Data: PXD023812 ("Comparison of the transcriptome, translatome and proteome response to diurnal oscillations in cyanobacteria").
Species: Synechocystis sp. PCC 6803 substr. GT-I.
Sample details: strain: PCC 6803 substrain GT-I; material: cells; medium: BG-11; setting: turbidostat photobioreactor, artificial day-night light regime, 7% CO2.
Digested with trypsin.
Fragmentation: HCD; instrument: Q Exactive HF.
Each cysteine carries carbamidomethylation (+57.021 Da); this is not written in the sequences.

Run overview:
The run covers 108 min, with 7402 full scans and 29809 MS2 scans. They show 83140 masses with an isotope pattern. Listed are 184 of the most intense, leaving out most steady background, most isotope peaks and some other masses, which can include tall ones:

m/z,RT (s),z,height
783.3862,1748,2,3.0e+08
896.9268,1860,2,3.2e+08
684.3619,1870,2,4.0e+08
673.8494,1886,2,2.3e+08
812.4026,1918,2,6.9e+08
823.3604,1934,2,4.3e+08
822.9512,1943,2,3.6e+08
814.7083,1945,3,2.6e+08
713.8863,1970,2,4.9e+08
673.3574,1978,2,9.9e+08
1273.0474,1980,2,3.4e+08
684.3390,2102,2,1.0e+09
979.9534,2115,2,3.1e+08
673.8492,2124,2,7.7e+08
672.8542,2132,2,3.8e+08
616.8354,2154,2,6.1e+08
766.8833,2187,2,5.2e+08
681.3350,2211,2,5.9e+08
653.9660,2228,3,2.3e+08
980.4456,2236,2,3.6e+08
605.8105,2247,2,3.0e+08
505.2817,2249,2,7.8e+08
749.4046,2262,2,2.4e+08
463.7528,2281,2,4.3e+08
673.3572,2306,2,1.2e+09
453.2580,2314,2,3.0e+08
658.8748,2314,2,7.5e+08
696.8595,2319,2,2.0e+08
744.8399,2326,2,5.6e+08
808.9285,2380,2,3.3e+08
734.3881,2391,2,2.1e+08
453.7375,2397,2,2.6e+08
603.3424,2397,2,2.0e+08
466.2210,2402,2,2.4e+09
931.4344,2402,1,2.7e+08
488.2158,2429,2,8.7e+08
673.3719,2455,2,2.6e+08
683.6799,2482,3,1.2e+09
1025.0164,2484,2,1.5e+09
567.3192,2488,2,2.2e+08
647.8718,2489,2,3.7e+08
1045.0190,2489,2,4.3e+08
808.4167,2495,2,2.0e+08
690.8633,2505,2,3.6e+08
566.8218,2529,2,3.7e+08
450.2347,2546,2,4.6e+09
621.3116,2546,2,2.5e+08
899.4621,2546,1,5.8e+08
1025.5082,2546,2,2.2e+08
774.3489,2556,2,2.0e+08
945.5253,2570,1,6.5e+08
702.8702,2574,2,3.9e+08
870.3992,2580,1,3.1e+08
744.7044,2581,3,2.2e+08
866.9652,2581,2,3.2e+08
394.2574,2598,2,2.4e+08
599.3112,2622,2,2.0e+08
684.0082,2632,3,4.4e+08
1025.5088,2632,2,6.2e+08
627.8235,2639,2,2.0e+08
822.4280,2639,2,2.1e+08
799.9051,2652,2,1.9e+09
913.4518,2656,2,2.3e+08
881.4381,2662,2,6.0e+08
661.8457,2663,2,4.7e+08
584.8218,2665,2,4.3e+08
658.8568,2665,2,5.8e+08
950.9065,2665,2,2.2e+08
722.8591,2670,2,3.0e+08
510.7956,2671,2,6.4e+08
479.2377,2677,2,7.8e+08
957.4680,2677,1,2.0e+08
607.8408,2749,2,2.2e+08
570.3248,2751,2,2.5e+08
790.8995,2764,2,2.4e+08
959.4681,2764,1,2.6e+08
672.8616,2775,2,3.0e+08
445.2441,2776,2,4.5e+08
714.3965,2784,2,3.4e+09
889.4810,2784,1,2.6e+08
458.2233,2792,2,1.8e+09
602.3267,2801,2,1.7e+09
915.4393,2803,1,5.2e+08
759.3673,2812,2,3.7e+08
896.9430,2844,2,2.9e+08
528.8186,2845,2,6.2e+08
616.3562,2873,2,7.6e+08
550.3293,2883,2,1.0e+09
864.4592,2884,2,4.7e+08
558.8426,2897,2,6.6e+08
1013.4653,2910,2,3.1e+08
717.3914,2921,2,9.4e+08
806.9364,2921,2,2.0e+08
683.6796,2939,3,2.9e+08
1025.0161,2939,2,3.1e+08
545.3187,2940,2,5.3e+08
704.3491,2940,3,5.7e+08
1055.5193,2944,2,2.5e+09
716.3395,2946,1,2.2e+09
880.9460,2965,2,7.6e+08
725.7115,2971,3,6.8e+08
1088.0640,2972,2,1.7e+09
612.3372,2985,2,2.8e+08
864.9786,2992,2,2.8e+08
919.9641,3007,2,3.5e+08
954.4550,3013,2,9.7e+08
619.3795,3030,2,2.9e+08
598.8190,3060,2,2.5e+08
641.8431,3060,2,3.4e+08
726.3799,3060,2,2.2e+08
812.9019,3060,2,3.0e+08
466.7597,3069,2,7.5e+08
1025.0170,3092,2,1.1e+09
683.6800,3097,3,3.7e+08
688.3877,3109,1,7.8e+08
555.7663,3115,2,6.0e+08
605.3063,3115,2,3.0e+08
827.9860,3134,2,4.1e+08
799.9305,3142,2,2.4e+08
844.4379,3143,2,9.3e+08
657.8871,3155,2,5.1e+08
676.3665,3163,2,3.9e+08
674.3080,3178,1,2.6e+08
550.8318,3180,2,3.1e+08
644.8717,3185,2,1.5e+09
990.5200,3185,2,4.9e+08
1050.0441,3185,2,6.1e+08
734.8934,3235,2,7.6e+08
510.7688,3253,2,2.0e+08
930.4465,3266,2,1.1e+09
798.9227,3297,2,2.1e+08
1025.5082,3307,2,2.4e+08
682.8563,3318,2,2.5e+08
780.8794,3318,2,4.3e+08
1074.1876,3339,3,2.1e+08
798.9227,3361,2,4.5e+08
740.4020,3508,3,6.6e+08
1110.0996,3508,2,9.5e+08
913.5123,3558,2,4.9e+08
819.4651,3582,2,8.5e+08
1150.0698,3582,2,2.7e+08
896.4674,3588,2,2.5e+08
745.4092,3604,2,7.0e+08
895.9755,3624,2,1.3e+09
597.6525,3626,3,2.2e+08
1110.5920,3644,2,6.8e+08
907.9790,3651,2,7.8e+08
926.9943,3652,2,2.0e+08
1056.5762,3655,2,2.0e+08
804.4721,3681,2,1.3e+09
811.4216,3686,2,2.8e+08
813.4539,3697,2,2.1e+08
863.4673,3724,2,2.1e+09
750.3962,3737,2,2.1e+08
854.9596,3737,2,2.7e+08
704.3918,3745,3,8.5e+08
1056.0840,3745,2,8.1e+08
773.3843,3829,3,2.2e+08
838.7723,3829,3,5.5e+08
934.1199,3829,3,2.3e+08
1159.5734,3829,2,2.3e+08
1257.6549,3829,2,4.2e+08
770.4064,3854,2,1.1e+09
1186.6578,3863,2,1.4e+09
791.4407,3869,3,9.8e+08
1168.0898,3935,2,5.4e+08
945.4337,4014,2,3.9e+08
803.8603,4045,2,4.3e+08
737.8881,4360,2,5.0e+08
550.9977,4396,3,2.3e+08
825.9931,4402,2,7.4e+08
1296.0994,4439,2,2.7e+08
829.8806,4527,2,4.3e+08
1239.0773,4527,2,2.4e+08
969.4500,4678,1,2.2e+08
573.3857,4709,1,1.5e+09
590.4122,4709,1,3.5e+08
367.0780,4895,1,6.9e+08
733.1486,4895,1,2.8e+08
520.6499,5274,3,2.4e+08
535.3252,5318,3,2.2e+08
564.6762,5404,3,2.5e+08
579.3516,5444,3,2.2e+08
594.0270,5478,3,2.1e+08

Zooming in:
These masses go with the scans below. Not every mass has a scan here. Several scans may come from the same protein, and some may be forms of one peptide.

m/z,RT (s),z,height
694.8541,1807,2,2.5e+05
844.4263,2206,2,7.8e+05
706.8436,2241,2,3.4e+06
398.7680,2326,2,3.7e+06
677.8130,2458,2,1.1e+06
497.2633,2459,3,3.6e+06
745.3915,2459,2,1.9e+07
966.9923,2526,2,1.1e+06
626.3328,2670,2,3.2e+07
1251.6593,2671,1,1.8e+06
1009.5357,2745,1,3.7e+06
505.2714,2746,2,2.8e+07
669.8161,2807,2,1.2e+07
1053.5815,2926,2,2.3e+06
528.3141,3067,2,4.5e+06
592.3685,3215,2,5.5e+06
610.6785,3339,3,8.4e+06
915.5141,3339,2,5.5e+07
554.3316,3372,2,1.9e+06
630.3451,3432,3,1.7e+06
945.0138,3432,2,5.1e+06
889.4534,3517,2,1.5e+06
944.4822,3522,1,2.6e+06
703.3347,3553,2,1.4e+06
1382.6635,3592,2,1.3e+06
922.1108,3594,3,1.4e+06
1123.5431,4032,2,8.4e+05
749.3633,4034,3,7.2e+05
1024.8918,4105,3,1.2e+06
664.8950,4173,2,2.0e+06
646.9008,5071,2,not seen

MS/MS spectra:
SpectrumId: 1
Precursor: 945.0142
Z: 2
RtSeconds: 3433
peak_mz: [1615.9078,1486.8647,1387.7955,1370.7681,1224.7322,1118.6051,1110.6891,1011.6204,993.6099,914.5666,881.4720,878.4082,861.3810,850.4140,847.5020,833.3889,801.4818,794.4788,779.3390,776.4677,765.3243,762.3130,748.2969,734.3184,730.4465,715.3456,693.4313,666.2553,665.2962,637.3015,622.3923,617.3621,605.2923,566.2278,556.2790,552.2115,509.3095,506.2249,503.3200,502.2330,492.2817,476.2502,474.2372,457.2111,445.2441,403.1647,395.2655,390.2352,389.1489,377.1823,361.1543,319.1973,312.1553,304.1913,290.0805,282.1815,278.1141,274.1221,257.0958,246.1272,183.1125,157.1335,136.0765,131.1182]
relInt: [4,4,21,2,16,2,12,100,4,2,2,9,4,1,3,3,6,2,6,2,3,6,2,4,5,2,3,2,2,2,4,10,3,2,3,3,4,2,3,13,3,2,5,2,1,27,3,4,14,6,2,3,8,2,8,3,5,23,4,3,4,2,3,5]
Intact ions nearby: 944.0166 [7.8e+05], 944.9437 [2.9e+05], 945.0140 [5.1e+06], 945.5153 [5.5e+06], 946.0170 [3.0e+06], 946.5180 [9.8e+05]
Assigned peaks: 319.1973 -> y3 +TAK | 390.2352 -> y4 +A | 503.3200 -> y5 +L | 617.3621 -> y6 +N | 730.4465 -> y7 +I | 801.4818 -> y8 +A | 914.5666 -> y9 +L | 1011.6204 -> y10 +P | 1110.6891 -> y11 +V | 1224.7322 -> y12 +N | 1387.7955 -> y13 +Y | 1486.8647 -> y14 +V | 1615.9078 -> y15 +E | 274.1221 -> b2 +LC | 403.1647 -> b3 +E | 502.2330 -> b4 +V | 665.2962 -> b5 +Y | 779.3390 -> b6 +N | 878.4082 -> b7 +V | 993.6099 -> y10-H2O | 1370.7681 -> y13-NH3 | 762.3130 -> b6-NH3 | 861.3810 -> b7-NH3 | 246.1272 -> a2 | 474.2372 -> a4 | 637.3015 -> a5 | 850.4140 -> a7 | 278.1141 -> internal YN | 282.1815 -> internal PLA | 290.0805 -> internal CE | 377.1823 -> internal VYN | 389.1489 -> internal CEV | 395.2655 -> internal PLAI | 476.2502 -> internal VYNV | 506.2249 -> internal EVYN | 509.3095 -> internal PLAIN | 552.2115 -> internal CEVY | 622.3923 -> internal PLAINL | 136.0765 -> immonium Y
What it could be:
  LCEVYNVPLAINLATAK (99%)
Protein: Uncharacterized protein sll0036 (sll0036, Q55452)

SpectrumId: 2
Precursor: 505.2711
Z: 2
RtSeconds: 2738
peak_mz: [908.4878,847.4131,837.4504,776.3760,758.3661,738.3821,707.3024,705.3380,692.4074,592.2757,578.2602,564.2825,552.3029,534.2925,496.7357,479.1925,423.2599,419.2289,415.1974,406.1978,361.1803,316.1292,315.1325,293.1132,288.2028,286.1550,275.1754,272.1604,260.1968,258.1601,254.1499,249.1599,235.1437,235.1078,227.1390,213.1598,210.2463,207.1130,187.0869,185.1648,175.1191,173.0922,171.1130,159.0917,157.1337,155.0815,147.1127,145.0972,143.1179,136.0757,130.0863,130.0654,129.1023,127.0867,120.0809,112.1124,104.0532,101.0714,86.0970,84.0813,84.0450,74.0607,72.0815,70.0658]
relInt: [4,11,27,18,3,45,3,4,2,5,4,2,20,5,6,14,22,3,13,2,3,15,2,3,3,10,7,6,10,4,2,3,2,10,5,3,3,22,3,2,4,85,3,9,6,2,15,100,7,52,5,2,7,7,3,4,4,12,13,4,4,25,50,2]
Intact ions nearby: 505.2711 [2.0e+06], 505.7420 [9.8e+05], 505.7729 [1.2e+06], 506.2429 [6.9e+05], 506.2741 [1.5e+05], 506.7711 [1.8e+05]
Assigned peaks: 147.1127 -> y1 +K | 260.1968 -> y2 +L | 423.2599 -> y3 +Y | 552.3029 -> y4 +E | 738.3821 -> y5 +W | 837.4504 -> y6 +V | 419.2289 -> y6^2 | 908.4878 -> y7 +A | 173.0922 -> b2 +TA | 272.1604 -> b3 +V | 129.1023 -> y1-H2O | 130.0863 -> y1-NH3 | 534.2925 -> y4-H2O | 361.1803 -> y5-NH3^2 | 155.0815 -> b2-H2O | 254.1499 -> b3-H2O | 74.0607 -> a1 | 145.0972 -> a2 | 143.1179 -> internal AV-CO | 171.1130 -> internal AV | 258.1601 -> internal VW-CO | 286.1550 -> internal VW | 293.1132 -> internal EY | 316.1292 -> internal WE | 406.1978 -> internal EYL | 415.1974 -> internal VWE | 479.1925 -> internal WEY | 578.2602 -> internal VWEY | 592.2757 -> internal WEYL | 72.0815 -> immonium V | 84.0450 -> immonium E-H2O | 84.0813 -> immonium K-NH3 | 86.0970 -> immonium L/I | 136.0757 -> immonium Y | 159.0917 -> immonium W
What it could be:
  TAVWEYLK (99%)
Protein: Slr1619 protein (slr1619, P72897)

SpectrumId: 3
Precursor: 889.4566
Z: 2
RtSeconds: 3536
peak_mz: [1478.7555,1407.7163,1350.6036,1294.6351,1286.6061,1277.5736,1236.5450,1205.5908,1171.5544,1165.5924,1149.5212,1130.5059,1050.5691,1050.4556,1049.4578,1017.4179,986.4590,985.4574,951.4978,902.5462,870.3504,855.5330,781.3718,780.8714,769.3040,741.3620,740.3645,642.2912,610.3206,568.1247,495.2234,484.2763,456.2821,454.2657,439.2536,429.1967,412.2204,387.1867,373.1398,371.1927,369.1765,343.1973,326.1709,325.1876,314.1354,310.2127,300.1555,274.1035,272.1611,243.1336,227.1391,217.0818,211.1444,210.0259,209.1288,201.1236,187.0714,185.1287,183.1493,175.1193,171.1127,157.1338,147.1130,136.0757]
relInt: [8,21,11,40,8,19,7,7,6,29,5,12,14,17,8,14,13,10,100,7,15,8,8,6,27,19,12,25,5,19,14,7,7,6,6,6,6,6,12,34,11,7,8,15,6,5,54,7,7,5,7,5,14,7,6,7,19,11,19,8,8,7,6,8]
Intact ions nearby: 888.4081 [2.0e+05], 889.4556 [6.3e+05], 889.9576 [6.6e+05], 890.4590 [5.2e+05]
Assigned peaks: 147.1130 -> y1 +K | 495.2234 -> y4 +CST | 642.2912 -> y5 +F | 741.3620 -> y6 +V | 951.4978 -> y8 +PI | 1050.5691 -> y9 +V | 1165.5924 -> y10 +D | 1294.6351 -> y11 +E | 1407.7163 -> y12 +L | 1478.7555 -> y13 +A | 187.0714 -> b2 +GE | 300.1555 -> b3 +L | 371.1927 -> b4 +A | 484.2763 -> b5 +L | 272.1611 -> a3 | 343.1973 -> a4 | 456.2821 -> a5 | 157.1338 -> internal LA-CO | 183.1493 -> internal PI-CO | 185.1287 -> internal LA | 211.1444 -> internal PI | 243.1336 -> internal EL | 310.2127 -> internal VPI | 429.1967 -> internal ALED
What it could be:
  GELALEDVPIVFCSTK (99%)
Protein: CheY subfamily (sll1292, P73175)

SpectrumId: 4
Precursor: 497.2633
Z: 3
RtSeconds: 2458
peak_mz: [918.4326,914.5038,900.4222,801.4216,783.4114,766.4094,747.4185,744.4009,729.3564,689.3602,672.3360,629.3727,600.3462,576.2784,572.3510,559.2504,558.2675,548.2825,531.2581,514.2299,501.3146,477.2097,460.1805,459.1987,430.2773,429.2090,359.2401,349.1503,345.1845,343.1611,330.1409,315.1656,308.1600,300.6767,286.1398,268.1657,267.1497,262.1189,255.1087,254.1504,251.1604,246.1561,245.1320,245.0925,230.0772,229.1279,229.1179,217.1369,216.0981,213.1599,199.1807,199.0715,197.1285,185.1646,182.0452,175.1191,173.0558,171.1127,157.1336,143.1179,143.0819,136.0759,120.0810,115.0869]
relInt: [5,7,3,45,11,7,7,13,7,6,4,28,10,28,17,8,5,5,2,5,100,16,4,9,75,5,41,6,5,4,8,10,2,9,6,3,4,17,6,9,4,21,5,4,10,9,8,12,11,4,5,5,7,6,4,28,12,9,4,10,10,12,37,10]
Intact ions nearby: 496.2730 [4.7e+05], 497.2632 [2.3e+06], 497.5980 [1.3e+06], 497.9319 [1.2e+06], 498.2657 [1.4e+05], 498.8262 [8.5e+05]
Assigned peaks: 175.1191 -> y1 +R | 246.1561 -> y2 +A | 359.2401 -> y3 +I | 430.2773 -> y4 +A | 501.3146 -> y5 +A | 251.1604 -> y5^2 | 572.3510 -> y6 +A | 629.3727 -> y7 +G | 744.4009 -> y8 +D | 801.4216 -> y9 +G | 914.5038 -> y10 +L | 262.1189 -> b2 +FN | 349.1503 -> b3 +S | 477.2097 -> b4 +Q | 576.2784 -> b5 +V | 689.3602 -> b6 +L | 918.4326 -> b9 +GDG | 229.1279 -> y2-NH3 | 783.4114 -> y9-H2O | 245.0925 -> b2-NH3 | 459.1987 -> b4-H2O | 460.1805 -> b4-NH3 | 558.2675 -> b5-H2O | 559.2504 -> b5-NH3 | 672.3360 -> b6-NH3 | 729.3564 -> b7-NH3 | 900.4222 -> b9-H2O | 548.2825 -> a5 | 115.0869 -> internal AA-CO | 143.0819 -> internal AA | 143.1179 -> internal LG-CO | 171.1127 -> internal LG | 173.0558 -> internal GD | 185.1646 -> internal VL-CO | 213.1599 -> internal VL | 216.0981 -> internal SQ | 230.0772 -> internal GDG | 286.1398 -> internal LGD | 315.1656 -> internal SQV | 330.1409 -> internal NSQ | 343.1611 -> internal LGDG | 429.2090 -> internal NSQV | 120.0810 -> immonium F
What it could be:
  FNSQVLGDGAAAIAR (99%)
Protein: Probable cytosol aminopeptidase (pepA, P73971)

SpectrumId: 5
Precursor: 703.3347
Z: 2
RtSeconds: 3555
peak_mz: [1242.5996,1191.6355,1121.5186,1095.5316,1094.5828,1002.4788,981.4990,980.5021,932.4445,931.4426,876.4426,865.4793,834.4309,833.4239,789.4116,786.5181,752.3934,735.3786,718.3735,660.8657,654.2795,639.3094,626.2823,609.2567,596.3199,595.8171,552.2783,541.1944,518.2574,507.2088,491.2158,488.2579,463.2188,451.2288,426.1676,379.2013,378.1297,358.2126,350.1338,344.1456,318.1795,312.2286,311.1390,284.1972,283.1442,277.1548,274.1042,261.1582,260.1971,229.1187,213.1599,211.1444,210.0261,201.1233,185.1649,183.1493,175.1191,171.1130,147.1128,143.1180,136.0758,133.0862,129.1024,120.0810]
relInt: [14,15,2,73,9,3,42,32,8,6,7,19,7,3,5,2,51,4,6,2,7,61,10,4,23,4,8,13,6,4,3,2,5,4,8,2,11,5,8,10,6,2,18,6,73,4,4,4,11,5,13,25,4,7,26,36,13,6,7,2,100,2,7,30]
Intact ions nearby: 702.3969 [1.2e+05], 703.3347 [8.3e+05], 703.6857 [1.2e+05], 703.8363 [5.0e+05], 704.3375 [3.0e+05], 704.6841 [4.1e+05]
Assigned peaks: 175.1191 -> y1 +R | 451.2288 -> y3 +FE | 552.2783 -> y4 +T | 639.3094 -> y5 +S | 752.3934 -> y6 +I | 865.4793 -> y7 +L | 980.5021 -> y8 +D | 1095.5316 -> y9 +D | 1242.5996 -> y10 +F | 311.1390 -> b2 +YF | 426.1676 -> b3 +D | 541.1944 -> b4 +D | 654.2795 -> b5 +L | 283.1442 -> a2 | 626.2823 -> a5 | 201.1233 -> internal IS | 229.1187 -> internal DL | 344.1456 -> internal DDL | 378.1297 -> internal FDD | 491.2158 -> internal FDDL | 120.0810 -> immonium F | 136.0758 -> immonium Y
What it could be:
  YFDDLISTFER (99%)
Protein: SrrA (srrA, P73325)

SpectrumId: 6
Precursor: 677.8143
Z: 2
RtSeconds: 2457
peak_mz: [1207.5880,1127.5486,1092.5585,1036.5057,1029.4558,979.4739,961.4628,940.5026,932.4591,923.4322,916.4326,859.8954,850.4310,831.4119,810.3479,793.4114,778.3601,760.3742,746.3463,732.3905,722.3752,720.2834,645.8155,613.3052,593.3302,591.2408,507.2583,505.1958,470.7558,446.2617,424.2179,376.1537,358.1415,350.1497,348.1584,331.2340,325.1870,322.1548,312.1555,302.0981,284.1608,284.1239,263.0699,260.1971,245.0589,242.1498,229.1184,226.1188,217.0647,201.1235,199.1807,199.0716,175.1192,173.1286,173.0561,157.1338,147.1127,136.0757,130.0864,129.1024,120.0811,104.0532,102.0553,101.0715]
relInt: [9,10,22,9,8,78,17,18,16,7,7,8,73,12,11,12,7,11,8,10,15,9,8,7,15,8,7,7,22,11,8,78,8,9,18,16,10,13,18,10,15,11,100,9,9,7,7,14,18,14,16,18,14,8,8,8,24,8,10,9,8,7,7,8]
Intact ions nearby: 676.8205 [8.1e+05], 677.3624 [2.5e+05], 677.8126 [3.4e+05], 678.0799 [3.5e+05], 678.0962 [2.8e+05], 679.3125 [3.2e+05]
Assigned peaks: 147.1127 -> y1 +K | 260.1971 -> y2 +I | 331.2340 -> y3 +A | 446.2617 -> y4 +D | 593.3302 -> y5 +F | 722.3752 -> y6 +E | 793.4114 -> y7 +A | 850.4310 -> y8 +G | 979.4739 -> y9 +E | 1092.5585 -> y10 +I | 1207.5880 -> y11 +D | 263.0699 -> b2 +M(ox)D | 376.1537 -> b3 +I | 505.1958 -> b4 +E | 129.1024 -> y1-H2O | 130.0864 -> y1-NH3 | 961.4628 -> y9-H2O | 199.0716 -> b2-CH4SO | 245.0589 -> b2-H2O | 312.1555 -> b3-CH4SO | 358.1415 -> b3-H2O | 348.1584 -> a3 | 645.8155 -> precursor-CH4SO^2 | 201.1235 -> internal DI-CO | 229.1184 -> internal DI | 102.0553 -> immonium E | 104.0532 -> immonium M | 120.0811 -> immonium F
What it could be:
  M(ox)DIEGAEFDAIK (99%)
Protein: Sll1530 protein (sll1530, P74357)

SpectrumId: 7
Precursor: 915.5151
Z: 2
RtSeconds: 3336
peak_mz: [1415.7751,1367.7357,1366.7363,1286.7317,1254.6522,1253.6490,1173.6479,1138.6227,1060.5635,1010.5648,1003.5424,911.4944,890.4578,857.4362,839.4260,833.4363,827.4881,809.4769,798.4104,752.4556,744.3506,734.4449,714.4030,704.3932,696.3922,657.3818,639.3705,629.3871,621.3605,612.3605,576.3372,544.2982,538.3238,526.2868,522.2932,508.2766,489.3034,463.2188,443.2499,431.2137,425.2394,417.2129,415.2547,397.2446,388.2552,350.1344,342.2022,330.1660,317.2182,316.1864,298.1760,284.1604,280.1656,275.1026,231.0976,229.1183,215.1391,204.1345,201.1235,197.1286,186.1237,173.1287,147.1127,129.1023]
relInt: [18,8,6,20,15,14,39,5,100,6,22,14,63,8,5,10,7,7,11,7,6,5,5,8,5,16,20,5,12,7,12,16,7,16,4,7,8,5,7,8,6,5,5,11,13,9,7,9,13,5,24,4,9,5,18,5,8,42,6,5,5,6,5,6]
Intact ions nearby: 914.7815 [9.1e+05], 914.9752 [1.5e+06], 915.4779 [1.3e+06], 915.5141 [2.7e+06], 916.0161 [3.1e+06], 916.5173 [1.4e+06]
Assigned peaks: 147.1127 -> y1 +K | 204.1345 -> y2 +G | 317.2182 -> y3 +I | 388.2552 -> y4 +A | 489.3034 -> y5 +T | 576.3372 -> y6 +S | 704.3932 -> y7 +Q | 833.4363 -> y8 +E | 890.4578 -> y9 +G | 1003.5424 -> y10 +L | 1060.5635 -> y11 +G | 1173.6479 -> y12 +L | 1286.7317 -> y13 +L | 1415.7751 -> y14 +E | 215.1391 -> b2 +LT | 316.1864 -> b3 +T | 415.2547 -> b4 +V | 544.2982 -> b5 +E | 657.3818 -> b6 +L | 827.4881 -> b8 +LG | 129.1023 -> y1-H2O | 186.1237 -> y2-H2O | 197.1286 -> b2-H2O | 298.1760 -> b3-H2O | 397.2446 -> b4-H2O | 526.2868 -> b5-H2O | 639.3705 -> b6-H2O | 752.4556 -> b7-H2O | 809.4769 -> b8-H2O | 629.3871 -> a6 | 173.1287 -> internal TV-CO | 201.1235 -> internal TV | 229.1183 -> internal VE | 330.1660 -> internal TVE | 342.2022 -> internal VEL | 431.2137 -> internal TTVE | 443.2499 -> internal TVEL
What it could be:
  LTTVELLGLGEQSTAIGK (99%)
Protein: Probable cytosol aminopeptidase (pepA, P73971)

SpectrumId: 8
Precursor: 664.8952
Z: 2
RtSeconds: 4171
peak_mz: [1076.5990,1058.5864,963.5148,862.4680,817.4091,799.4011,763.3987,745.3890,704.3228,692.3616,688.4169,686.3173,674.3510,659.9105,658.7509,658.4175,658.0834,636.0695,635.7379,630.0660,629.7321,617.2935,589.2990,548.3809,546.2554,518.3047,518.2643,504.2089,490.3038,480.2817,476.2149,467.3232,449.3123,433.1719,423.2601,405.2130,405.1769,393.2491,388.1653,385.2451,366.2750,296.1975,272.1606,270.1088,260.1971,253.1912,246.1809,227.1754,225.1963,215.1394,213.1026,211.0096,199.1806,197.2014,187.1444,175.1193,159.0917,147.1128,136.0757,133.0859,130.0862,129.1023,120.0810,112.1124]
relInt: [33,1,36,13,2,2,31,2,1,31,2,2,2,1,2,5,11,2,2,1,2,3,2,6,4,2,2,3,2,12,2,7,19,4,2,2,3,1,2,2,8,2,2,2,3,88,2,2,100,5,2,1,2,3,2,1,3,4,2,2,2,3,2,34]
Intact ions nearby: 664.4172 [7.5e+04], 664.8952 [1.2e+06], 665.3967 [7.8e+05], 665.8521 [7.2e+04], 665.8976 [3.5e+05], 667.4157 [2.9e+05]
Assigned peaks: 147.1128 -> y1 +K | 260.1971 -> y2 +L | 423.2601 -> y3 +Y | 480.2817 -> y4 +G | 692.3616 -> y6 +PD | 763.3987 -> y7 +A | 862.4680 -> y8 +V | 963.5148 -> y9 +T | 1076.5990 -> y10 +I | 253.1912 -> b2 +(+26)-LL | 366.2750 -> b3 +I | 467.3232 -> b4 +T | 129.1023 -> y1-H2O | 130.0862 -> y1-NH3 | 674.3510 -> y6-H2O | 745.3890 -> y7-H2O | 1058.5864 -> y10-H2O | 449.3123 -> b4-H2O | 548.3809 -> b5-H2O | 112.1124 -> a1 | 225.1963 -> a2 | 187.1444 -> internal IT-CO | 199.1806 -> internal LI-CO | 215.1394 -> internal IT | 227.1754 -> internal LI | 270.1088 -> internal PDG | 272.1606 -> internal TVA | 385.2451 -> internal ITVA | 433.1719 -> internal PDGY | 546.2554 -> internal PDGYL | 136.0757 -> immonium Y
What it could be:
  (+26)-LLITVAPDGYLK (85%)
  something else (15%)
Protein: Slr1619 protein (slr1619, P72897)

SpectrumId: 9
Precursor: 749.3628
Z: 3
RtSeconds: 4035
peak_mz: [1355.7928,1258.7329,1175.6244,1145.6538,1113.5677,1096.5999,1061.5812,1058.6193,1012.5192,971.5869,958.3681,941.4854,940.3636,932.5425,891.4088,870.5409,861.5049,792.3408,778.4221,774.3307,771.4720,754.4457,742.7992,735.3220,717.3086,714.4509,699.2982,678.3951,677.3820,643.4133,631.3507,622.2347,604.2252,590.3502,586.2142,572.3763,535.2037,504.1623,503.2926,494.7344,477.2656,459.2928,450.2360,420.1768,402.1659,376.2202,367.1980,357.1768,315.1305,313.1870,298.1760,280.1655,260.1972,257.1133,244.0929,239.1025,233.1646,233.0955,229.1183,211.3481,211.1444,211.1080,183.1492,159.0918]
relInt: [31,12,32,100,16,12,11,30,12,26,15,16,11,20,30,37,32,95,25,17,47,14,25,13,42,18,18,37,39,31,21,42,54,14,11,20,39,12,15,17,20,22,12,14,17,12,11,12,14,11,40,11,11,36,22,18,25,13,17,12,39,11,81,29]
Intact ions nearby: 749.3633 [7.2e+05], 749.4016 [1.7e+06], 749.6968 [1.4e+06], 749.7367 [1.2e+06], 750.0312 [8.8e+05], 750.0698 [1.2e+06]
Assigned peaks: 376.2202 -> y3 +TQK | 477.2656 -> y4 +T | 590.3502 -> y5 +I | 677.3820 -> y6 +S | 861.5049 -> y8 +IA | 932.5425 -> y9 +A | 1061.5812 -> y10 +E | 1175.6244 -> y11 +N | 958.3681 -> b8 | 940.3636 -> b8-H2O | 233.0955 -> a2 | 159.0918 -> immonium W
What it could be:
  EMADNPNWINEAIASITTQK (90%)
Protein: N(1)-aminopropylagmatine ureohydrolase (speB1, P72703)
Further peaks fit a co-eluting peptide: FLEGSELNELTAYFQSGALR (3+, m/z 749.04): 503.2926 -> y5 | 631.3507 -> y6 | 778.4221 -> y7 | 941.4854 -> y8 | 1012.5192 -> y9 | 1113.5677 -> y10

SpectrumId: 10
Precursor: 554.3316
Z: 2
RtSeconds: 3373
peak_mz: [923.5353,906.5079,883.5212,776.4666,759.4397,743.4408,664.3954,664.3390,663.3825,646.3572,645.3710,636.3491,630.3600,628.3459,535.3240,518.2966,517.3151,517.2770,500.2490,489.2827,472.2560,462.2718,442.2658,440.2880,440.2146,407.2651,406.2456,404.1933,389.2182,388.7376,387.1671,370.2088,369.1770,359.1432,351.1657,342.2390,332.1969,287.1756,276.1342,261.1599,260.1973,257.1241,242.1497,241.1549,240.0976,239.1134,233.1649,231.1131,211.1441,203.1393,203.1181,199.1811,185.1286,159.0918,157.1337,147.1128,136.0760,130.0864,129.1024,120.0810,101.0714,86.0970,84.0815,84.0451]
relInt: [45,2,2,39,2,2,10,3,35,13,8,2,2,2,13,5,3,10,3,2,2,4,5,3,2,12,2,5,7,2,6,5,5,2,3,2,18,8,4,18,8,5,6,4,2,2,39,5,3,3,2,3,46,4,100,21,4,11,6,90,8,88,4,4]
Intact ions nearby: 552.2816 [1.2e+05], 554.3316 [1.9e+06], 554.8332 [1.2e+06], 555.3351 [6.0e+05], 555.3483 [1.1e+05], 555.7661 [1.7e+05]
Assigned peaks: 147.1128 -> y1 +K | 260.1973 -> y2 +I | 407.2651 -> y3 +F | 535.3240 -> y4 +Q | 663.3825 -> y5 +Q | 776.4666 -> y6 +L | 388.7376 -> y6^2 | 923.5353 -> y7 +F | 462.2718 -> y7^2 | 185.1286 -> b2 +AL | 332.1969 -> b3 +F | 129.1024 -> y1-H2O | 130.0864 -> y1-NH3 | 517.3151 -> y4-H2O | 518.2966 -> y4-NH3 | 646.3572 -> y5-NH3 | 759.4397 -> y6-NH3 | 906.5079 -> y7-NH3 | 157.1337 -> a2 | 233.1649 -> internal LF-CO | 242.1497 -> internal LQ | 257.1241 -> internal QQ | 261.1599 -> internal LF | 276.1342 -> internal QF | 370.2088 -> internal LQQ | 389.2182 -> internal FLQ | 404.1933 -> internal QQF | 517.2770 -> internal FLQQ | 84.0451 -> immonium Q-NH3 | 84.0815 -> immonium K-NH3 | 86.0970 -> immonium L/I | 101.0714 -> immonium Q | 120.0810 -> immonium F
What it could be:
  ALFLQQFIK (99%)
Protein: Probable cytosol aminopeptidase (pepA, P73971)

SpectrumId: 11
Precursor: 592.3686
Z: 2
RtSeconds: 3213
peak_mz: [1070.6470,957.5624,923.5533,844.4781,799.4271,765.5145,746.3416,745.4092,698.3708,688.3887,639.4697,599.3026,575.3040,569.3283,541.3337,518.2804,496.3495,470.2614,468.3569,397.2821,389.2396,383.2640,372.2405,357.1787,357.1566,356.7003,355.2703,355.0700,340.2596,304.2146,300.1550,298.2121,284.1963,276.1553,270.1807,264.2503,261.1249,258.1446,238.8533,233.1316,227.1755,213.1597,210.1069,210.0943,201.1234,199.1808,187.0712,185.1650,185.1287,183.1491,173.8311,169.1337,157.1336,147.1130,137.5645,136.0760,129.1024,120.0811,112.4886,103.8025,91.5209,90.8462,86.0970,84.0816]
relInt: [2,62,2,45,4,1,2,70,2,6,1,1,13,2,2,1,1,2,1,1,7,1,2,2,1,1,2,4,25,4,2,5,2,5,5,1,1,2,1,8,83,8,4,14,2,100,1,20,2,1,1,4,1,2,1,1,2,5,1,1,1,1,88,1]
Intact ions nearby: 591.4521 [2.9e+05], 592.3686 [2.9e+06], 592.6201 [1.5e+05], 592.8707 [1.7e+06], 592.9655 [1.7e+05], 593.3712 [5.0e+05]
Assigned peaks: 147.1130 -> y1 +K | 276.1553 -> y2 +E | 389.2396 -> y3 +I | 518.2804 -> y4 +E | 575.3040 -> y5 +G | 688.3887 -> y6 +L | 745.4092 -> y7 +G | 844.4781 -> y8 +V | 957.5624 -> y9 +L | 1070.6470 -> y10 +I | 227.1755 -> b2 +LI | 340.2596 -> b3 +L | 496.3495 -> b5 +VG | 129.1024 -> y1-H2O | 258.1446 -> y2-H2O | 199.1808 -> a2 | 468.3569 -> a5 | 185.1650 -> internal LV-CO | 187.0712 -> internal GE | 213.1597 -> internal LV | 270.1807 -> internal LVG | 300.1550 -> internal LGE | 357.1787 -> internal GLGE | 383.2640 -> internal ILVG | 84.0816 -> immonium K-NH3 | 86.0970 -> immonium L/I
What it could be:
  LILVGLGEIEK (99%)
Protein: Probable cytosol aminopeptidase (pepA, P73971)

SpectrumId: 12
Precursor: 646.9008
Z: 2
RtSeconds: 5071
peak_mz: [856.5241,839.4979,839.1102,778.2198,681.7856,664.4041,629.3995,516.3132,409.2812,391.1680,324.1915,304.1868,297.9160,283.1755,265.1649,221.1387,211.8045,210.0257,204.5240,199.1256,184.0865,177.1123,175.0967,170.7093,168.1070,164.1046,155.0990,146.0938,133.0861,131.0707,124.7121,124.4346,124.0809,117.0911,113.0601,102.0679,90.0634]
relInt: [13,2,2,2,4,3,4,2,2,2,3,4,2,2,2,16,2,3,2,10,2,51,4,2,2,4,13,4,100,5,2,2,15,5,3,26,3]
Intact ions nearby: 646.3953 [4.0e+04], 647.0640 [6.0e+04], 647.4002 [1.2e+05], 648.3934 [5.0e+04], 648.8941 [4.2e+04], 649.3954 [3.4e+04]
Assigned peaks: 516.3132 -> y5 | 629.3995 -> y6 +L | 856.5241 -> y8 +NL | 324.1915 -> b3 +(pyro)-QVL | 664.4041 -> b6 +INL | 839.4979 -> y8-NH3
What it could be:
  (pyro)-QVLINLLANAIK (90%)
Protein: Circadian input-output histidine kinase CikA (sll1228, P74015)

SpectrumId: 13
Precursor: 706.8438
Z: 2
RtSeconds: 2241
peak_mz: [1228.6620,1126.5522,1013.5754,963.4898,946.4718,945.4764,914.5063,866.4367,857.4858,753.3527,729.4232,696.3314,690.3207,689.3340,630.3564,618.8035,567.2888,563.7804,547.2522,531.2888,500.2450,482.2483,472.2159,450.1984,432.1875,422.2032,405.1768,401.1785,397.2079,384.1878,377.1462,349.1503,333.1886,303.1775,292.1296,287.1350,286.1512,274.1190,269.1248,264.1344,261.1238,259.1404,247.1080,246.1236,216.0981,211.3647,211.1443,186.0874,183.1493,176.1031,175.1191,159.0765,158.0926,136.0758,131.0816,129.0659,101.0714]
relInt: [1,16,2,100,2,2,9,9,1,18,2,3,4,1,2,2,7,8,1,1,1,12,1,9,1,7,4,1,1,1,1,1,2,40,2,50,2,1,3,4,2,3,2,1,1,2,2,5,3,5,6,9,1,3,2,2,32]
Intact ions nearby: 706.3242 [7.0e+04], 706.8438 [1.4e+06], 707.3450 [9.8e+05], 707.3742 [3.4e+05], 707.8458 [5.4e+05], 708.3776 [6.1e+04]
Assigned peaks: 175.1191 -> y1 +R | 333.1886 -> y3 +SA | 567.2888 -> y5 +SF | 696.3314 -> y6 +E | 753.3527 -> y7 +G | 866.4367 -> y8 +L | 963.4898 -> y9 +P | 482.2483 -> y9^2 | 1126.5522 -> y10 +Y | 563.7804 -> y10^2 | 159.0765 -> b2 +TG | 287.1350 -> b3 +Q | 450.1984 -> b4 +Y | 547.2522 -> b5 +P | 158.0926 -> y1-NH3 | 945.4764 -> y9-H2O | 946.4718 -> y9-NH3 | 618.8035 -> y11-H2O^2 | 269.1248 -> b3-H2O | 432.1875 -> b4-H2O | 131.0816 -> a2 | 259.1404 -> a3 | 422.2032 -> a4 | 183.1493 -> internal PL-CO | 186.0874 -> internal GQ | 211.1443 -> internal PL | 261.1238 -> internal YP | 264.1344 -> internal QY-CO | 292.1296 -> internal QY | 349.1503 -> internal GQY | 397.2079 -> internal PLGE | 101.0714 -> immonium Q | 136.0758 -> immonium Y
What it could be:
  TGQYPLGESFSAR (99%)
Protein: Glucosylglycerol-phosphate phosphatase (stpA, Q55034)

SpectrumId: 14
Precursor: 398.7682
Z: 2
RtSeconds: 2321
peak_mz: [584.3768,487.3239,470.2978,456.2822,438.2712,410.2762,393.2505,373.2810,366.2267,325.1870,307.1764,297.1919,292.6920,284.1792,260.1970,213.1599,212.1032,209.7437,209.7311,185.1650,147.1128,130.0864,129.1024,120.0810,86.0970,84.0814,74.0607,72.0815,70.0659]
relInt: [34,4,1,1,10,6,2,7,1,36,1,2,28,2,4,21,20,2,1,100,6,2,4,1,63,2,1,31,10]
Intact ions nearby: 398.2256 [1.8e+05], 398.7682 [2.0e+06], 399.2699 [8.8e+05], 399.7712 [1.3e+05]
Assigned peaks: 147.1128 -> y1 +K | 260.1970 -> y2 +L | 373.2810 -> y3 +L | 487.3239 -> y4 +N | 584.3768 -> y5 +P | 292.6920 -> y5^2 | 213.1599 -> b2 +LV | 129.1024 -> y1-H2O | 130.0864 -> y1-NH3 | 470.2978 -> y4-NH3 | 284.1792 -> y5-NH3^2 | 185.1650 -> a2 | 212.1032 -> internal PN | 325.1870 -> internal PNL | 438.2712 -> internal PNLL | 70.0659 -> immonium P | 72.0815 -> immonium V | 84.0814 -> immonium K-NH3 | 86.0970 -> immonium L/I
What it could be:
  LVPNLLK (99%)
Protein: Sll1530 protein (sll1530, P74357)

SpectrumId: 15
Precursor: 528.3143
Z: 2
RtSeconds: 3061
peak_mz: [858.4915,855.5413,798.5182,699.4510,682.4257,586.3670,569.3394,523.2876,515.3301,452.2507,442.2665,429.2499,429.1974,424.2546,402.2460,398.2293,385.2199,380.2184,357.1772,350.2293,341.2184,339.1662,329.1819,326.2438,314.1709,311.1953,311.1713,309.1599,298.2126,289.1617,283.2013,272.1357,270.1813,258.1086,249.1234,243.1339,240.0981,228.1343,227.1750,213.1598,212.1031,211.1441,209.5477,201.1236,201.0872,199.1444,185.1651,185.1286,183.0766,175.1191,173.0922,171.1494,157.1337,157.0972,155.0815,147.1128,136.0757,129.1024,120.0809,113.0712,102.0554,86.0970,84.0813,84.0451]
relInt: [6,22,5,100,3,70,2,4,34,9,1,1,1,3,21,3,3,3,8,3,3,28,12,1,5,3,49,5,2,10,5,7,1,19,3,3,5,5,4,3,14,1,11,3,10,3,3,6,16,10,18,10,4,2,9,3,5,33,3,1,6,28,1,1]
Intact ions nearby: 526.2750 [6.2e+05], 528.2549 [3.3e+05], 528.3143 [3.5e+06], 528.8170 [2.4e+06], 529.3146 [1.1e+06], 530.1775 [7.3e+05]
Assigned peaks: 175.1191 -> y1 +R | 289.1617 -> y2 +N | 402.2460 -> y3 +L | 515.3301 -> y4 +L | 586.3670 -> y5 +A | 699.4510 -> y6 +L | 350.2293 -> y6^2 | 798.5182 -> y7 +V | 855.5413 -> y8 +G | 201.0872 -> b2 +EA | 258.1086 -> b3 +G | 357.1772 -> b4 +V | 272.1357 -> y2-NH3 | 385.2199 -> y3-NH3 | 569.3394 -> y5-NH3 | 682.4257 -> y6-NH3 | 183.0766 -> b2-H2O | 240.0981 -> b3-H2O | 339.1662 -> b4-H2O | 452.2507 -> b5-H2O | 523.2876 -> b6-H2O | 102.0554 -> a1 | 173.0922 -> a2 | 329.1819 -> a4 | 129.1024 -> internal GV-CO | 157.0972 -> internal GV | 157.1337 -> internal LA-CO | 185.1286 -> internal LA | 185.1651 -> internal VL-CO | 213.1598 -> internal VL | 227.1750 -> internal LL | 228.1343 -> internal LN | 270.1813 -> internal GVL | 298.2126 -> internal LAL | 341.2184 -> internal LLN | 84.0451 -> immonium E-H2O | 86.0970 -> immonium L/I
What it could be:
  EAGVLALLNR (99%)
Protein: Glucosylglycerol-phosphate phosphatase (stpA, Q55034)

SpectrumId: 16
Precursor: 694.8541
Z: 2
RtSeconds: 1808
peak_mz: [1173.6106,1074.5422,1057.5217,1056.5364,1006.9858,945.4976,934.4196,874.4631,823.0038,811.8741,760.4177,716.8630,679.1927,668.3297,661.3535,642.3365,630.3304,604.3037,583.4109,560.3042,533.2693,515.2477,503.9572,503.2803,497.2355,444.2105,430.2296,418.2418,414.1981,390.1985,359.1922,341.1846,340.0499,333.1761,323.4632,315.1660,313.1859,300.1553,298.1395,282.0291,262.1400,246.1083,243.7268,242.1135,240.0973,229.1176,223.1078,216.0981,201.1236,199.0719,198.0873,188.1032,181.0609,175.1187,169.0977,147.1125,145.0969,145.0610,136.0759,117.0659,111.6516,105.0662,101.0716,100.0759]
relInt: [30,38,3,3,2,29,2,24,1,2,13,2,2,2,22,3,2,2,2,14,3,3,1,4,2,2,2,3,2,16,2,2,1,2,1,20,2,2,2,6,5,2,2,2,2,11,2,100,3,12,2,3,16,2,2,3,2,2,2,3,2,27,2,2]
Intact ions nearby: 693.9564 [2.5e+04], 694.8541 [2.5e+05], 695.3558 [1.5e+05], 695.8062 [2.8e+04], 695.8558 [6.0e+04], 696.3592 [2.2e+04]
Assigned peaks: 147.1125 -> y1 +K | 262.1400 -> y2 +D | 333.1761 -> y3 +A | 390.1985 -> y4 +G | 503.2803 -> y5 +L | 560.3042 -> y6 +G | 661.3535 -> y7 +T | 760.4177 -> y8 +V | 874.4631 -> y9 +N | 945.4976 -> y10 +A | 1074.5422 -> y11 +E | 1173.6106 -> y12 +V | 216.0981 -> b2 +SQ | 315.1660 -> b3 +V | 444.2105 -> b4 +E | 515.2477 -> b5 +A | 1056.5364 -> b11 | 1057.5217 -> y11-NH3 | 642.3365 -> y13-H2O^2 | 198.0873 -> b2-H2O | 199.0719 -> b2-NH3 | 298.1395 -> b3-NH3 | 497.2355 -> b5-H2O | 188.1032 -> a2 | 201.1236 -> internal VT | 229.1176 -> internal VE | 300.1553 -> internal VEA | 414.1981 -> internal VEAN | 101.0716 -> immonium Q
What it could be:
  SQVEANVTGLGADK (99%)
Protein: Slr1619 protein (slr1619, P72897)

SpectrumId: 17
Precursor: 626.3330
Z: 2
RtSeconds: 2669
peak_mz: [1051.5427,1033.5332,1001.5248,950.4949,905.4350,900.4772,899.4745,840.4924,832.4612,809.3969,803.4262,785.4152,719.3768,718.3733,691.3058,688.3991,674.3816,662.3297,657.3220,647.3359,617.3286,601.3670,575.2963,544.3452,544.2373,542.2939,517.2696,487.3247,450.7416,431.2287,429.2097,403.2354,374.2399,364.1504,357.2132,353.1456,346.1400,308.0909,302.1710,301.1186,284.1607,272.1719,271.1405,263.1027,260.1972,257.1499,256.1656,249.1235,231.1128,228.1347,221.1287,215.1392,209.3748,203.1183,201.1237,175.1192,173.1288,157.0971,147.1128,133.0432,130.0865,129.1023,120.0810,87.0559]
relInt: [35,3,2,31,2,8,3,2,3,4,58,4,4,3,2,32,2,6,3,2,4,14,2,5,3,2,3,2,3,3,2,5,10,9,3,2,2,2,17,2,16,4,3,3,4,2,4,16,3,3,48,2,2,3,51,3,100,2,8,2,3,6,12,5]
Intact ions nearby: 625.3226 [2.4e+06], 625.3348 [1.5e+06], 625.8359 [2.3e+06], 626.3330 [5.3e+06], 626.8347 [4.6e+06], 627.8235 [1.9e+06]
Assigned peaks: 147.1128 -> y1 +K | 260.1972 -> y2 +I | 374.2399 -> y3 +N | 487.3247 -> y4 +L | 544.3452 -> y5 +G | 601.3670 -> y6 +G | 688.3991 -> y7 +S | 803.4262 -> y8 +D | 950.4949 -> y9 +F | 1051.5427 -> y10 +T | 201.1237 -> b2 +SL | 302.1710 -> b3 +T | 129.1023 -> y1-H2O | 130.0865 -> y1-NH3 | 357.2132 -> y3-NH3 | 785.4152 -> y8-H2O | 1033.5332 -> y10-H2O | 517.2696 -> y10-H2O^2 | 284.1607 -> b3-H2O | 431.2287 -> b4-H2O | 173.1288 -> a2 | 617.3286 -> precursor-H2O^2 | 215.1392 -> internal LT | 221.1287 -> internal TF-CO | 228.1347 -> internal LN | 231.1128 -> internal TF-H2O | 249.1235 -> internal TF | 263.1027 -> internal FD | 346.1400 -> internal TFD-H2O | 364.1504 -> internal TFD | 87.0559 -> immonium N | 120.0810 -> immonium F
What it could be:
  SLTFDSGGLNIK (99%)
Protein: Probable cytosol aminopeptidase (pepA, P73971)

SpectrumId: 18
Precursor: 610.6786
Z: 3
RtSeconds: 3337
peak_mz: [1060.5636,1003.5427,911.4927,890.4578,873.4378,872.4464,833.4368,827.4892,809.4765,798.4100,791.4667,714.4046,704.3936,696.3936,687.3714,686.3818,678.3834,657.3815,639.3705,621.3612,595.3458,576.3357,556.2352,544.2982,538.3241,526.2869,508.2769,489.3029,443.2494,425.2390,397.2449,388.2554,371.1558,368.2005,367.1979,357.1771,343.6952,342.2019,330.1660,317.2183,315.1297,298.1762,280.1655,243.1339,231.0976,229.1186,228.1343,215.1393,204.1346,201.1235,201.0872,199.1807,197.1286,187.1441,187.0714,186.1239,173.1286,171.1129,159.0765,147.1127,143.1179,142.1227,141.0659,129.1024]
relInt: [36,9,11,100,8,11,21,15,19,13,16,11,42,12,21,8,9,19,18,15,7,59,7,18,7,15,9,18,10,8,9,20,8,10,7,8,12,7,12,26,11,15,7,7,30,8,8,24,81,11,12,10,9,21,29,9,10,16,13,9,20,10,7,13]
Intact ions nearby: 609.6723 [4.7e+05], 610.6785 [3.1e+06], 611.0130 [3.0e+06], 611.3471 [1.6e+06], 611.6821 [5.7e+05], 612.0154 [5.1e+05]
The same neutral mass as scan 7, in a different charge state and at about the same time. The peaks in common include scan 7's y4, y5, y6, y7, y8, y9, y10 and y11.
Assigned peaks: 147.1127 -> y1 +K | 204.1346 -> y2 +G | 317.2183 -> y3 +I | 388.2554 -> y4 +A | 489.3029 -> y5 +T | 576.3357 -> y6 +S | 704.3936 -> y7 +Q | 833.4368 -> y8 +E | 890.4578 -> y9 +G | 1003.5427 -> y10 +L | 1060.5636 -> y11 +G | 215.1393 -> b2 +LT | 544.2982 -> b5 +TVE | 657.3815 -> b6 +L | 827.4892 -> b8 +LG | 129.1024 -> y1-H2O | 186.1239 -> y2-H2O | 686.3818 -> y7-H2O | 687.3714 -> y7-NH3 | 343.6952 -> y7-H2O^2 | 872.4464 -> y9-H2O | 873.4378 -> y9-NH3 | 197.1286 -> b2-H2O | 298.1762 -> b3-H2O | 397.2449 -> b4-H2O | 526.2869 -> b5-H2O | 639.3705 -> b6-H2O | 809.4765 -> b8-H2O | 187.1441 -> a2 | 143.1179 -> internal LG-CO | 159.0765 -> internal GE-CO | 171.1129 -> internal LG | 173.1286 -> internal TV-CO | 187.0714 -> internal GE | 201.1235 -> internal TV | 228.1343 -> internal GLG | 229.1186 -> internal VE | 243.1339 -> internal EL | 315.1297 -> internal GEQ | 330.1660 -> internal TVE | 342.2019 -> internal VEL | 357.1771 -> internal GLGE | 443.2494 -> internal TVEL
What it could be:
  LTTVELLGLGEQSTAIGK (99%)
Protein: Probable cytosol aminopeptidase (pepA, P73971)

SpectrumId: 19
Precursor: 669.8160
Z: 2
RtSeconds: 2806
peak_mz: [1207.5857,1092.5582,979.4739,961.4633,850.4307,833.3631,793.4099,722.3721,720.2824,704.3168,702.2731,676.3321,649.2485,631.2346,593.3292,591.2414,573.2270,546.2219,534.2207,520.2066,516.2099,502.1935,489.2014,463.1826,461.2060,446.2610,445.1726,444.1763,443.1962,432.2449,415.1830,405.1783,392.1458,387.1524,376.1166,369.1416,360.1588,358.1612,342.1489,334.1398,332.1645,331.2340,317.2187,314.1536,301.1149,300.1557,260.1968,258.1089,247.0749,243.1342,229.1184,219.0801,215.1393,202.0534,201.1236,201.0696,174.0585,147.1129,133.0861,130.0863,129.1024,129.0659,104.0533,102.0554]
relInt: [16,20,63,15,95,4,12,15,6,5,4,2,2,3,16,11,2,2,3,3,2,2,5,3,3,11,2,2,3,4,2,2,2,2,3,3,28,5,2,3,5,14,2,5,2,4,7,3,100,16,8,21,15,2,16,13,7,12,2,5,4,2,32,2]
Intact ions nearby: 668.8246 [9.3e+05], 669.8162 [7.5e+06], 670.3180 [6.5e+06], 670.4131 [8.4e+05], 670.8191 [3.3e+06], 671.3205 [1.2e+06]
Against scan 6, this peptide measures about 16.00 Da lighter. Recurring here: that scan's y4, y5, y6, y7, y8, y9, y10 and y11. Moved by the same mass: scan 6's b2 to 247.0749, b3 to 360.1588, b4 to 489.2014.
Assigned peaks: 147.1129 -> y1 +K | 260.1968 -> y2 +I | 331.2340 -> y3 +A | 446.2610 -> y4 +D | 593.3292 -> y5 +F | 722.3721 -> y6 +E | 793.4099 -> y7 +A | 850.4307 -> y8 +G | 979.4739 -> y9 +E | 1092.5582 -> y10 +I | 1207.5857 -> y11 +D | 247.0749 -> b2 +MD | 360.1588 -> b3 +I | 489.2014 -> b4 +E | 546.2219 -> b5 +G | 129.1024 -> y1-H2O | 130.0863 -> y1-NH3 | 961.4633 -> y9-H2O | 342.1489 -> b3-H2O | 219.0801 -> a2 | 332.1645 -> a3 | 461.2060 -> a4 | 129.0659 -> internal GA | 201.1236 -> internal DI-CO | 215.1393 -> internal IE-CO | 229.1184 -> internal DI | 243.1342 -> internal IE | 258.1089 -> internal EGA | 300.1557 -> internal IEG | 334.1398 -> internal FDA | 358.1612 -> internal DIE | 387.1524 -> internal EGAE | 392.1458 -> internal EFD | 405.1783 -> internal GAEF | 415.1830 -> internal DIEG | 463.1826 -> internal AEFD | 102.0554 -> immonium E | 104.0533 -> immonium M
What it could be:
  MDIEGAEFDAIK (99%)
Protein: Sll1530 protein (sll1530, P74357)

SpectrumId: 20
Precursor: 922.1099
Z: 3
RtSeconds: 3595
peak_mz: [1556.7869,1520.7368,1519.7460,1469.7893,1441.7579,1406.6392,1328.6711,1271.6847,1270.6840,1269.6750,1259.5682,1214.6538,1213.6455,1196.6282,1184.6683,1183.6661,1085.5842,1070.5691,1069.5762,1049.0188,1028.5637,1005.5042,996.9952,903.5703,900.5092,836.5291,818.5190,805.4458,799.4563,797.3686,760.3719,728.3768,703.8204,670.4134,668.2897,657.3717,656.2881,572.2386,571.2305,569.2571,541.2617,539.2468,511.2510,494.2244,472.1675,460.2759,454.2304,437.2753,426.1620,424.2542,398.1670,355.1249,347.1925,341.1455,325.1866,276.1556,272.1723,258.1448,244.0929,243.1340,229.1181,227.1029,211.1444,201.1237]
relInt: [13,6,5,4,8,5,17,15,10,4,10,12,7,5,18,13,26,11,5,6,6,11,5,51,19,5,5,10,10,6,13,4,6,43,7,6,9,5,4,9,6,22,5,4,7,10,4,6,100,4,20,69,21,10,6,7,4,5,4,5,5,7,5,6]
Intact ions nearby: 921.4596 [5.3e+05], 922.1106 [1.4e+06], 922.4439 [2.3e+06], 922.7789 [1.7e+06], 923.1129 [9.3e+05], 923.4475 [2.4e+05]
Assigned peaks: 276.1556 -> y2 +EK | 347.1925 -> y3 +A | 460.2759 -> y4 +L | 670.4134 -> y6 +PL | 799.4563 -> y7 +E | 900.5092 -> y8 +T | 1028.5637 -> y9 +Q | 1085.5842 -> y10 +G | 1213.6455 -> y11 +Q | 1328.6711 -> y12 +D | 1441.7579 -> y13 +L | 1556.7869 -> y14 +D | 1005.5042 -> y18^2 | 1049.0188 -> y19^2 +S | 355.1249 -> b3 +(pyro)-QEN | 426.1620 -> b4 +A | 539.2468 -> b5 +L | 668.2897 -> b6 +E | 258.1448 -> y2-H2O | 996.9952 -> y18-NH3^2 | 398.1670 -> a4 | 511.2510 -> a5 | 201.1237 -> internal LD-CO | 211.1444 -> internal PL | 227.1029 -> internal PE | 229.1181 -> internal LD | 243.1340 -> internal LE | 244.0929 -> internal EN | 341.1455 -> internal PEN | 454.2304 -> internal PENL | 569.2571 -> internal PENLD
What it could be:
  (pyro)-QENALESPENLDLDQGQTEPLLAEK (99%)
Protein: Sll0518 protein (sll0518, Q55466)

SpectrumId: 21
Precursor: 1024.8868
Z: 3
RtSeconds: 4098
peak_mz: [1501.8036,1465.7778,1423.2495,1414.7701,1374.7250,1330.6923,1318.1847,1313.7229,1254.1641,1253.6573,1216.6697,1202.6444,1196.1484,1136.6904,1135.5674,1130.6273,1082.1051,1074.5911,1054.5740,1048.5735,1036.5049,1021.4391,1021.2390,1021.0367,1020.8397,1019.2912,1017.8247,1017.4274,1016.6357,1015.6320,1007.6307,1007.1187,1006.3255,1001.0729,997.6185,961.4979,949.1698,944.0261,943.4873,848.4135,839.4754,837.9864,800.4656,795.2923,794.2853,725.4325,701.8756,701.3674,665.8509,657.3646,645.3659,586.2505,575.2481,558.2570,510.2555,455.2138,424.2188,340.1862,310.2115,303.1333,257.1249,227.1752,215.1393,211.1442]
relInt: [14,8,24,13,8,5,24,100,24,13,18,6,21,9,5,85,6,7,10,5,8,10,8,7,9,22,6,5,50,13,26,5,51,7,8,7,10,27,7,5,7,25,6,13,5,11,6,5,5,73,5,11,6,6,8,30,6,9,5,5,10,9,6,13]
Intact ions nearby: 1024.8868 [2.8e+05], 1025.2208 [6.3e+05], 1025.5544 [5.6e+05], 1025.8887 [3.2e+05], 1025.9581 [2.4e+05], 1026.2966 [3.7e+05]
Assigned peaks: 800.4656 -> y8 | 1048.5735 -> y10 +TF | 1216.6697 -> y12 +PA | 1313.7229 -> y13 +P | 657.3646 -> y13^2 | 1414.7701 -> y14 +T | 1501.8036 -> y15 +S | 215.1393 -> b2 +IT | 848.4135 -> b7 | 961.4979 -> b8 +L | 1074.5911 -> b9 +L | 1202.6444 -> b10 +Q | 1330.6923 -> b11 +Q | 310.2115 -> b3-H2O | 943.4873 -> b8-H2O | 257.1249 -> internal QAG
What it could be:
  ITIYNQDLLQQAGLSTPPATFAELAVAAR (90%)
Protein: SrrA (srrA, P73325)

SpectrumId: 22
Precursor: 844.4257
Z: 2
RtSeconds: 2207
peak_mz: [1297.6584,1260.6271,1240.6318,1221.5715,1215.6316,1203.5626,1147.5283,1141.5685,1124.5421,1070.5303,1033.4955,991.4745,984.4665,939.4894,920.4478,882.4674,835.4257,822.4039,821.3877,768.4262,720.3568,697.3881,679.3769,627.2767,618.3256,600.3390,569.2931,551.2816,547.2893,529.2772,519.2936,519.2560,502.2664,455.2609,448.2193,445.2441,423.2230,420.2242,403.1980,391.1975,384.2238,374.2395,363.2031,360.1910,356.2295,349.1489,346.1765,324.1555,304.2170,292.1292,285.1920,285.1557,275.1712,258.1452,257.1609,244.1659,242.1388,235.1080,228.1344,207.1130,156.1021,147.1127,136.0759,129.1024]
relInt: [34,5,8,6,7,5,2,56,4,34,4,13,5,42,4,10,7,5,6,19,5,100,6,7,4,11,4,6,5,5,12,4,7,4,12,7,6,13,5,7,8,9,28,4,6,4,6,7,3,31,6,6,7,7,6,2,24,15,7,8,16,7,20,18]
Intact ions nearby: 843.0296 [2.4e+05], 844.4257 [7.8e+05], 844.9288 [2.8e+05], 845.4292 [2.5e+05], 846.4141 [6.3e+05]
Assigned peaks: 147.1127 -> y1 +K | 275.1712 -> y2 +Q | 374.2395 -> y3 +V | 600.3390 -> y5 +PE | 697.3881 -> y6 +P | 768.4262 -> y7 +A | 882.4674 -> y8 +N | 939.4894 -> y9 +G | 1070.5303 -> y10 +M | 1141.5685 -> y11 +A | 1240.6318 -> y12 +V | 1297.6584 -> y13 +G | 235.1080 -> b2 +YA | 292.1292 -> b3 +G | 391.1975 -> b4 +V | 448.2193 -> b5 +G | 547.2893 -> b6 +V | 618.3256 -> b7 +A | 991.4745 -> b11 | 129.1024 -> y1-H2O | 257.1609 -> y2-H2O | 258.1452 -> y2-NH3 | 356.2295 -> y3-H2O | 679.3769 -> y6-H2O | 1124.5421 -> y11-NH3 | 529.2772 -> b6-H2O | 207.1130 -> a2 | 363.2031 -> a4 | 420.2242 -> a5 | 519.2936 -> a6 | 835.4257 -> precursor-H2O^2 | 228.1344 -> internal VQ | 285.1557 -> internal AGVG | 324.1555 -> internal PPE | 423.2230 -> internal PPEV | 551.2816 -> internal PPEVQ | 136.0759 -> immonium Y
What it could be:
  YAGVGVAMGNAPPEVQK (99%)
Protein: Sll1524 protein (sll1524, P74365)

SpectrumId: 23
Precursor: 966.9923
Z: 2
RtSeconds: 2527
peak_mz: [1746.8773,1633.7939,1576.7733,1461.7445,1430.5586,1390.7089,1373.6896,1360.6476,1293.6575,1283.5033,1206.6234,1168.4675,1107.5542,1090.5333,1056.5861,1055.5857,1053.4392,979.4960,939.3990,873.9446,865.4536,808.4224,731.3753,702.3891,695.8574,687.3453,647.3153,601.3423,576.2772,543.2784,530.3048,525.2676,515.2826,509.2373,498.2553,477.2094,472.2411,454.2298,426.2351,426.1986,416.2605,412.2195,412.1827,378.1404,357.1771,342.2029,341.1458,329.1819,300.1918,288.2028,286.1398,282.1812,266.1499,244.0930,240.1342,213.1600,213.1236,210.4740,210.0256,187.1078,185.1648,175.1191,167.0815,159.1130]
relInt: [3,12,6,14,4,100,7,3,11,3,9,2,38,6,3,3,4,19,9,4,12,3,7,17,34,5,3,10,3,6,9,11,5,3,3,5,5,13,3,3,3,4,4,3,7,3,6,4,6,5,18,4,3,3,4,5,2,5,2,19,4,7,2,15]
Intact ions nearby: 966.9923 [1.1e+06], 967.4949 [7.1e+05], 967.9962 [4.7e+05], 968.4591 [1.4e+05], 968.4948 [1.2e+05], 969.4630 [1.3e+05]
Assigned peaks: 175.1191 -> y1 +R | 288.2028 -> y2 +L | 416.2605 -> y3 +Q | 530.3048 -> y4 +N | 601.3423 -> y5 +A | 702.3891 -> y6 +T | 865.4536 -> y7 +Y | 979.4960 -> y8 +N | 1107.5542 -> y9 +Q | 1206.6234 -> y10 +V | 1293.6575 -> y11 +S | 1390.7089 -> y12 +P | 695.8574 -> y12^2 | 1461.7445 -> y13 +A | 731.3753 -> y13^2 | 1576.7733 -> y14 +D | 1633.7939 -> y15 +G | 1746.8773 -> y16 +L | 873.9446 -> y16^2 | 187.1078 -> b2 +SV | 300.1918 -> b3 +L | 472.2411 -> b5 +GD | 543.2784 -> b6 +A | 1090.5333 -> y9-NH3 | 1373.6896 -> y12-NH3 | 687.3453 -> y12-NH3^2 | 282.1812 -> b3-H2O | 454.2298 -> b5-H2O | 525.2676 -> b6-H2O | 808.4224 -> b9-H2O | 159.1130 -> a2 | 515.2826 -> a6 | 185.1648 -> internal VL-CO | 213.1600 -> internal VL | 244.0930 -> internal GDA | 286.1398 -> internal LGD | 341.1458 -> internal GDAP | 357.1771 -> internal LGDA | 412.2195 -> internal PSVQ
What it could be:
  SVLGDAPSVQNYTANQLR (99%)
Protein: Processing protease (sll2008, P73670)

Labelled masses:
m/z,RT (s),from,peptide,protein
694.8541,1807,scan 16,SQVEANVTGLGADK,Slr1619 protein (P72897)
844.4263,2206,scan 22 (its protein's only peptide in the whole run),YAGVGVAMGNAPPEVQK,Sll1524 protein (P74365) (rests on one peptide)
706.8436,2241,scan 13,TGQYPLGESFSAR,stpA
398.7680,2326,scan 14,LVPNLLK,Sll1530 protein (P74357)
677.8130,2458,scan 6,M(ox)DIEGAEFDAIK,Sll1530 protein (P74357)
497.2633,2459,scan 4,FNSQVLGDGAAAIAR,pepA
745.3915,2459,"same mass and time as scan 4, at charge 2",FNSQVLGDGAAAIAR,pepA
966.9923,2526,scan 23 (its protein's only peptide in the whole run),SVLGDAPSVQNYTANQLR,Processing protease (P73670) (rests on one peptide)
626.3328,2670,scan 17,SLTFDSGGLNIK,pepA
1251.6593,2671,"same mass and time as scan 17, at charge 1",SLTFDSGGLNIK,pepA
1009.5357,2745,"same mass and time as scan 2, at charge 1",TAVWEYLK,Slr1619 protein (P72897)
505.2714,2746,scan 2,TAVWEYLK,Slr1619 protein (P72897)
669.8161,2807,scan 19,MDIEGAEFDAIK,Sll1530 protein (P74357)
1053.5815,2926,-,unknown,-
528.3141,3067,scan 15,EAGVLALLNR,stpA
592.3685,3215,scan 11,LILVGLGEIEK,pepA
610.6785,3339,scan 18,LTTVELLGLGEQSTAIGK,pepA
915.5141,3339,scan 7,LTTVELLGLGEQSTAIGK,pepA
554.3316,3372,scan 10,ALFLQQFIK,pepA
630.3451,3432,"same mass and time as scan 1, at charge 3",LCEVYNVPLAINLATAK,sll0036
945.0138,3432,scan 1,LCEVYNVPLAINLATAK,sll0036
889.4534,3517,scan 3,GELALEDVPIVFCSTK,CheY subfamily (P73175)
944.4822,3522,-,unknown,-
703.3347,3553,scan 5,YFDDLISTFER,srrA
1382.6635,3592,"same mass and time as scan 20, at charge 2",(pyro)-QENALESPENLDLDQGQTEPLLAEK,Sll0518 protein (Q55466)
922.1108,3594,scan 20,(pyro)-QENALESPENLDLDQGQTEPLLAEK,Sll0518 protein (Q55466)
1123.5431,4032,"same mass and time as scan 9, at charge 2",EMADNPNWINEAIASITTQK,speB1
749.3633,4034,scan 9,EMADNPNWINEAIASITTQK,speB1
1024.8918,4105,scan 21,ITIYNQDLLQQAGLSTPPATFAELAVAAR,srrA
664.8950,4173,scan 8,(+26)-LLITVAPDGYLK,Slr1619 protein (P72897)
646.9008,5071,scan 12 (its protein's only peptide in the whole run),(pyro)-QVLINLLANAIK,Circadian input-output histidine kinase CikA (P74015) (rests on one peptide)

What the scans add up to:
- Scans 2, 8 and 16: 3 peptides of Slr1619 protein (slr1619, P72897). These scans cover residues 9-22, 213-220 and 235-246 of its 249 residues.
- Scans 4, 7, 10, 11, 17 and 18: 5 peptides of Probable cytosol aminopeptidase (pepA, P73971). These scans cover residues 74-99, 152-169, 260-271 and 441-449 of its 492 residues.
- Scans 5 and 21: 2 peptides of SrrA (srrA, P73325). These scans cover residues 55-65 and 156-184 of its 433 residues.
- Scans 6, 14 and 19: 2 peptides of Sll1530 protein (sll1530, P74357). These scans cover residues 168-186 of its 386 residues.
- Scans 13 and 15: 2 peptides of Glucosylglycerol-phosphate phosphatase (stpA, Q55034). These scans cover residues 255-264 and 270-282 of its 422 residues.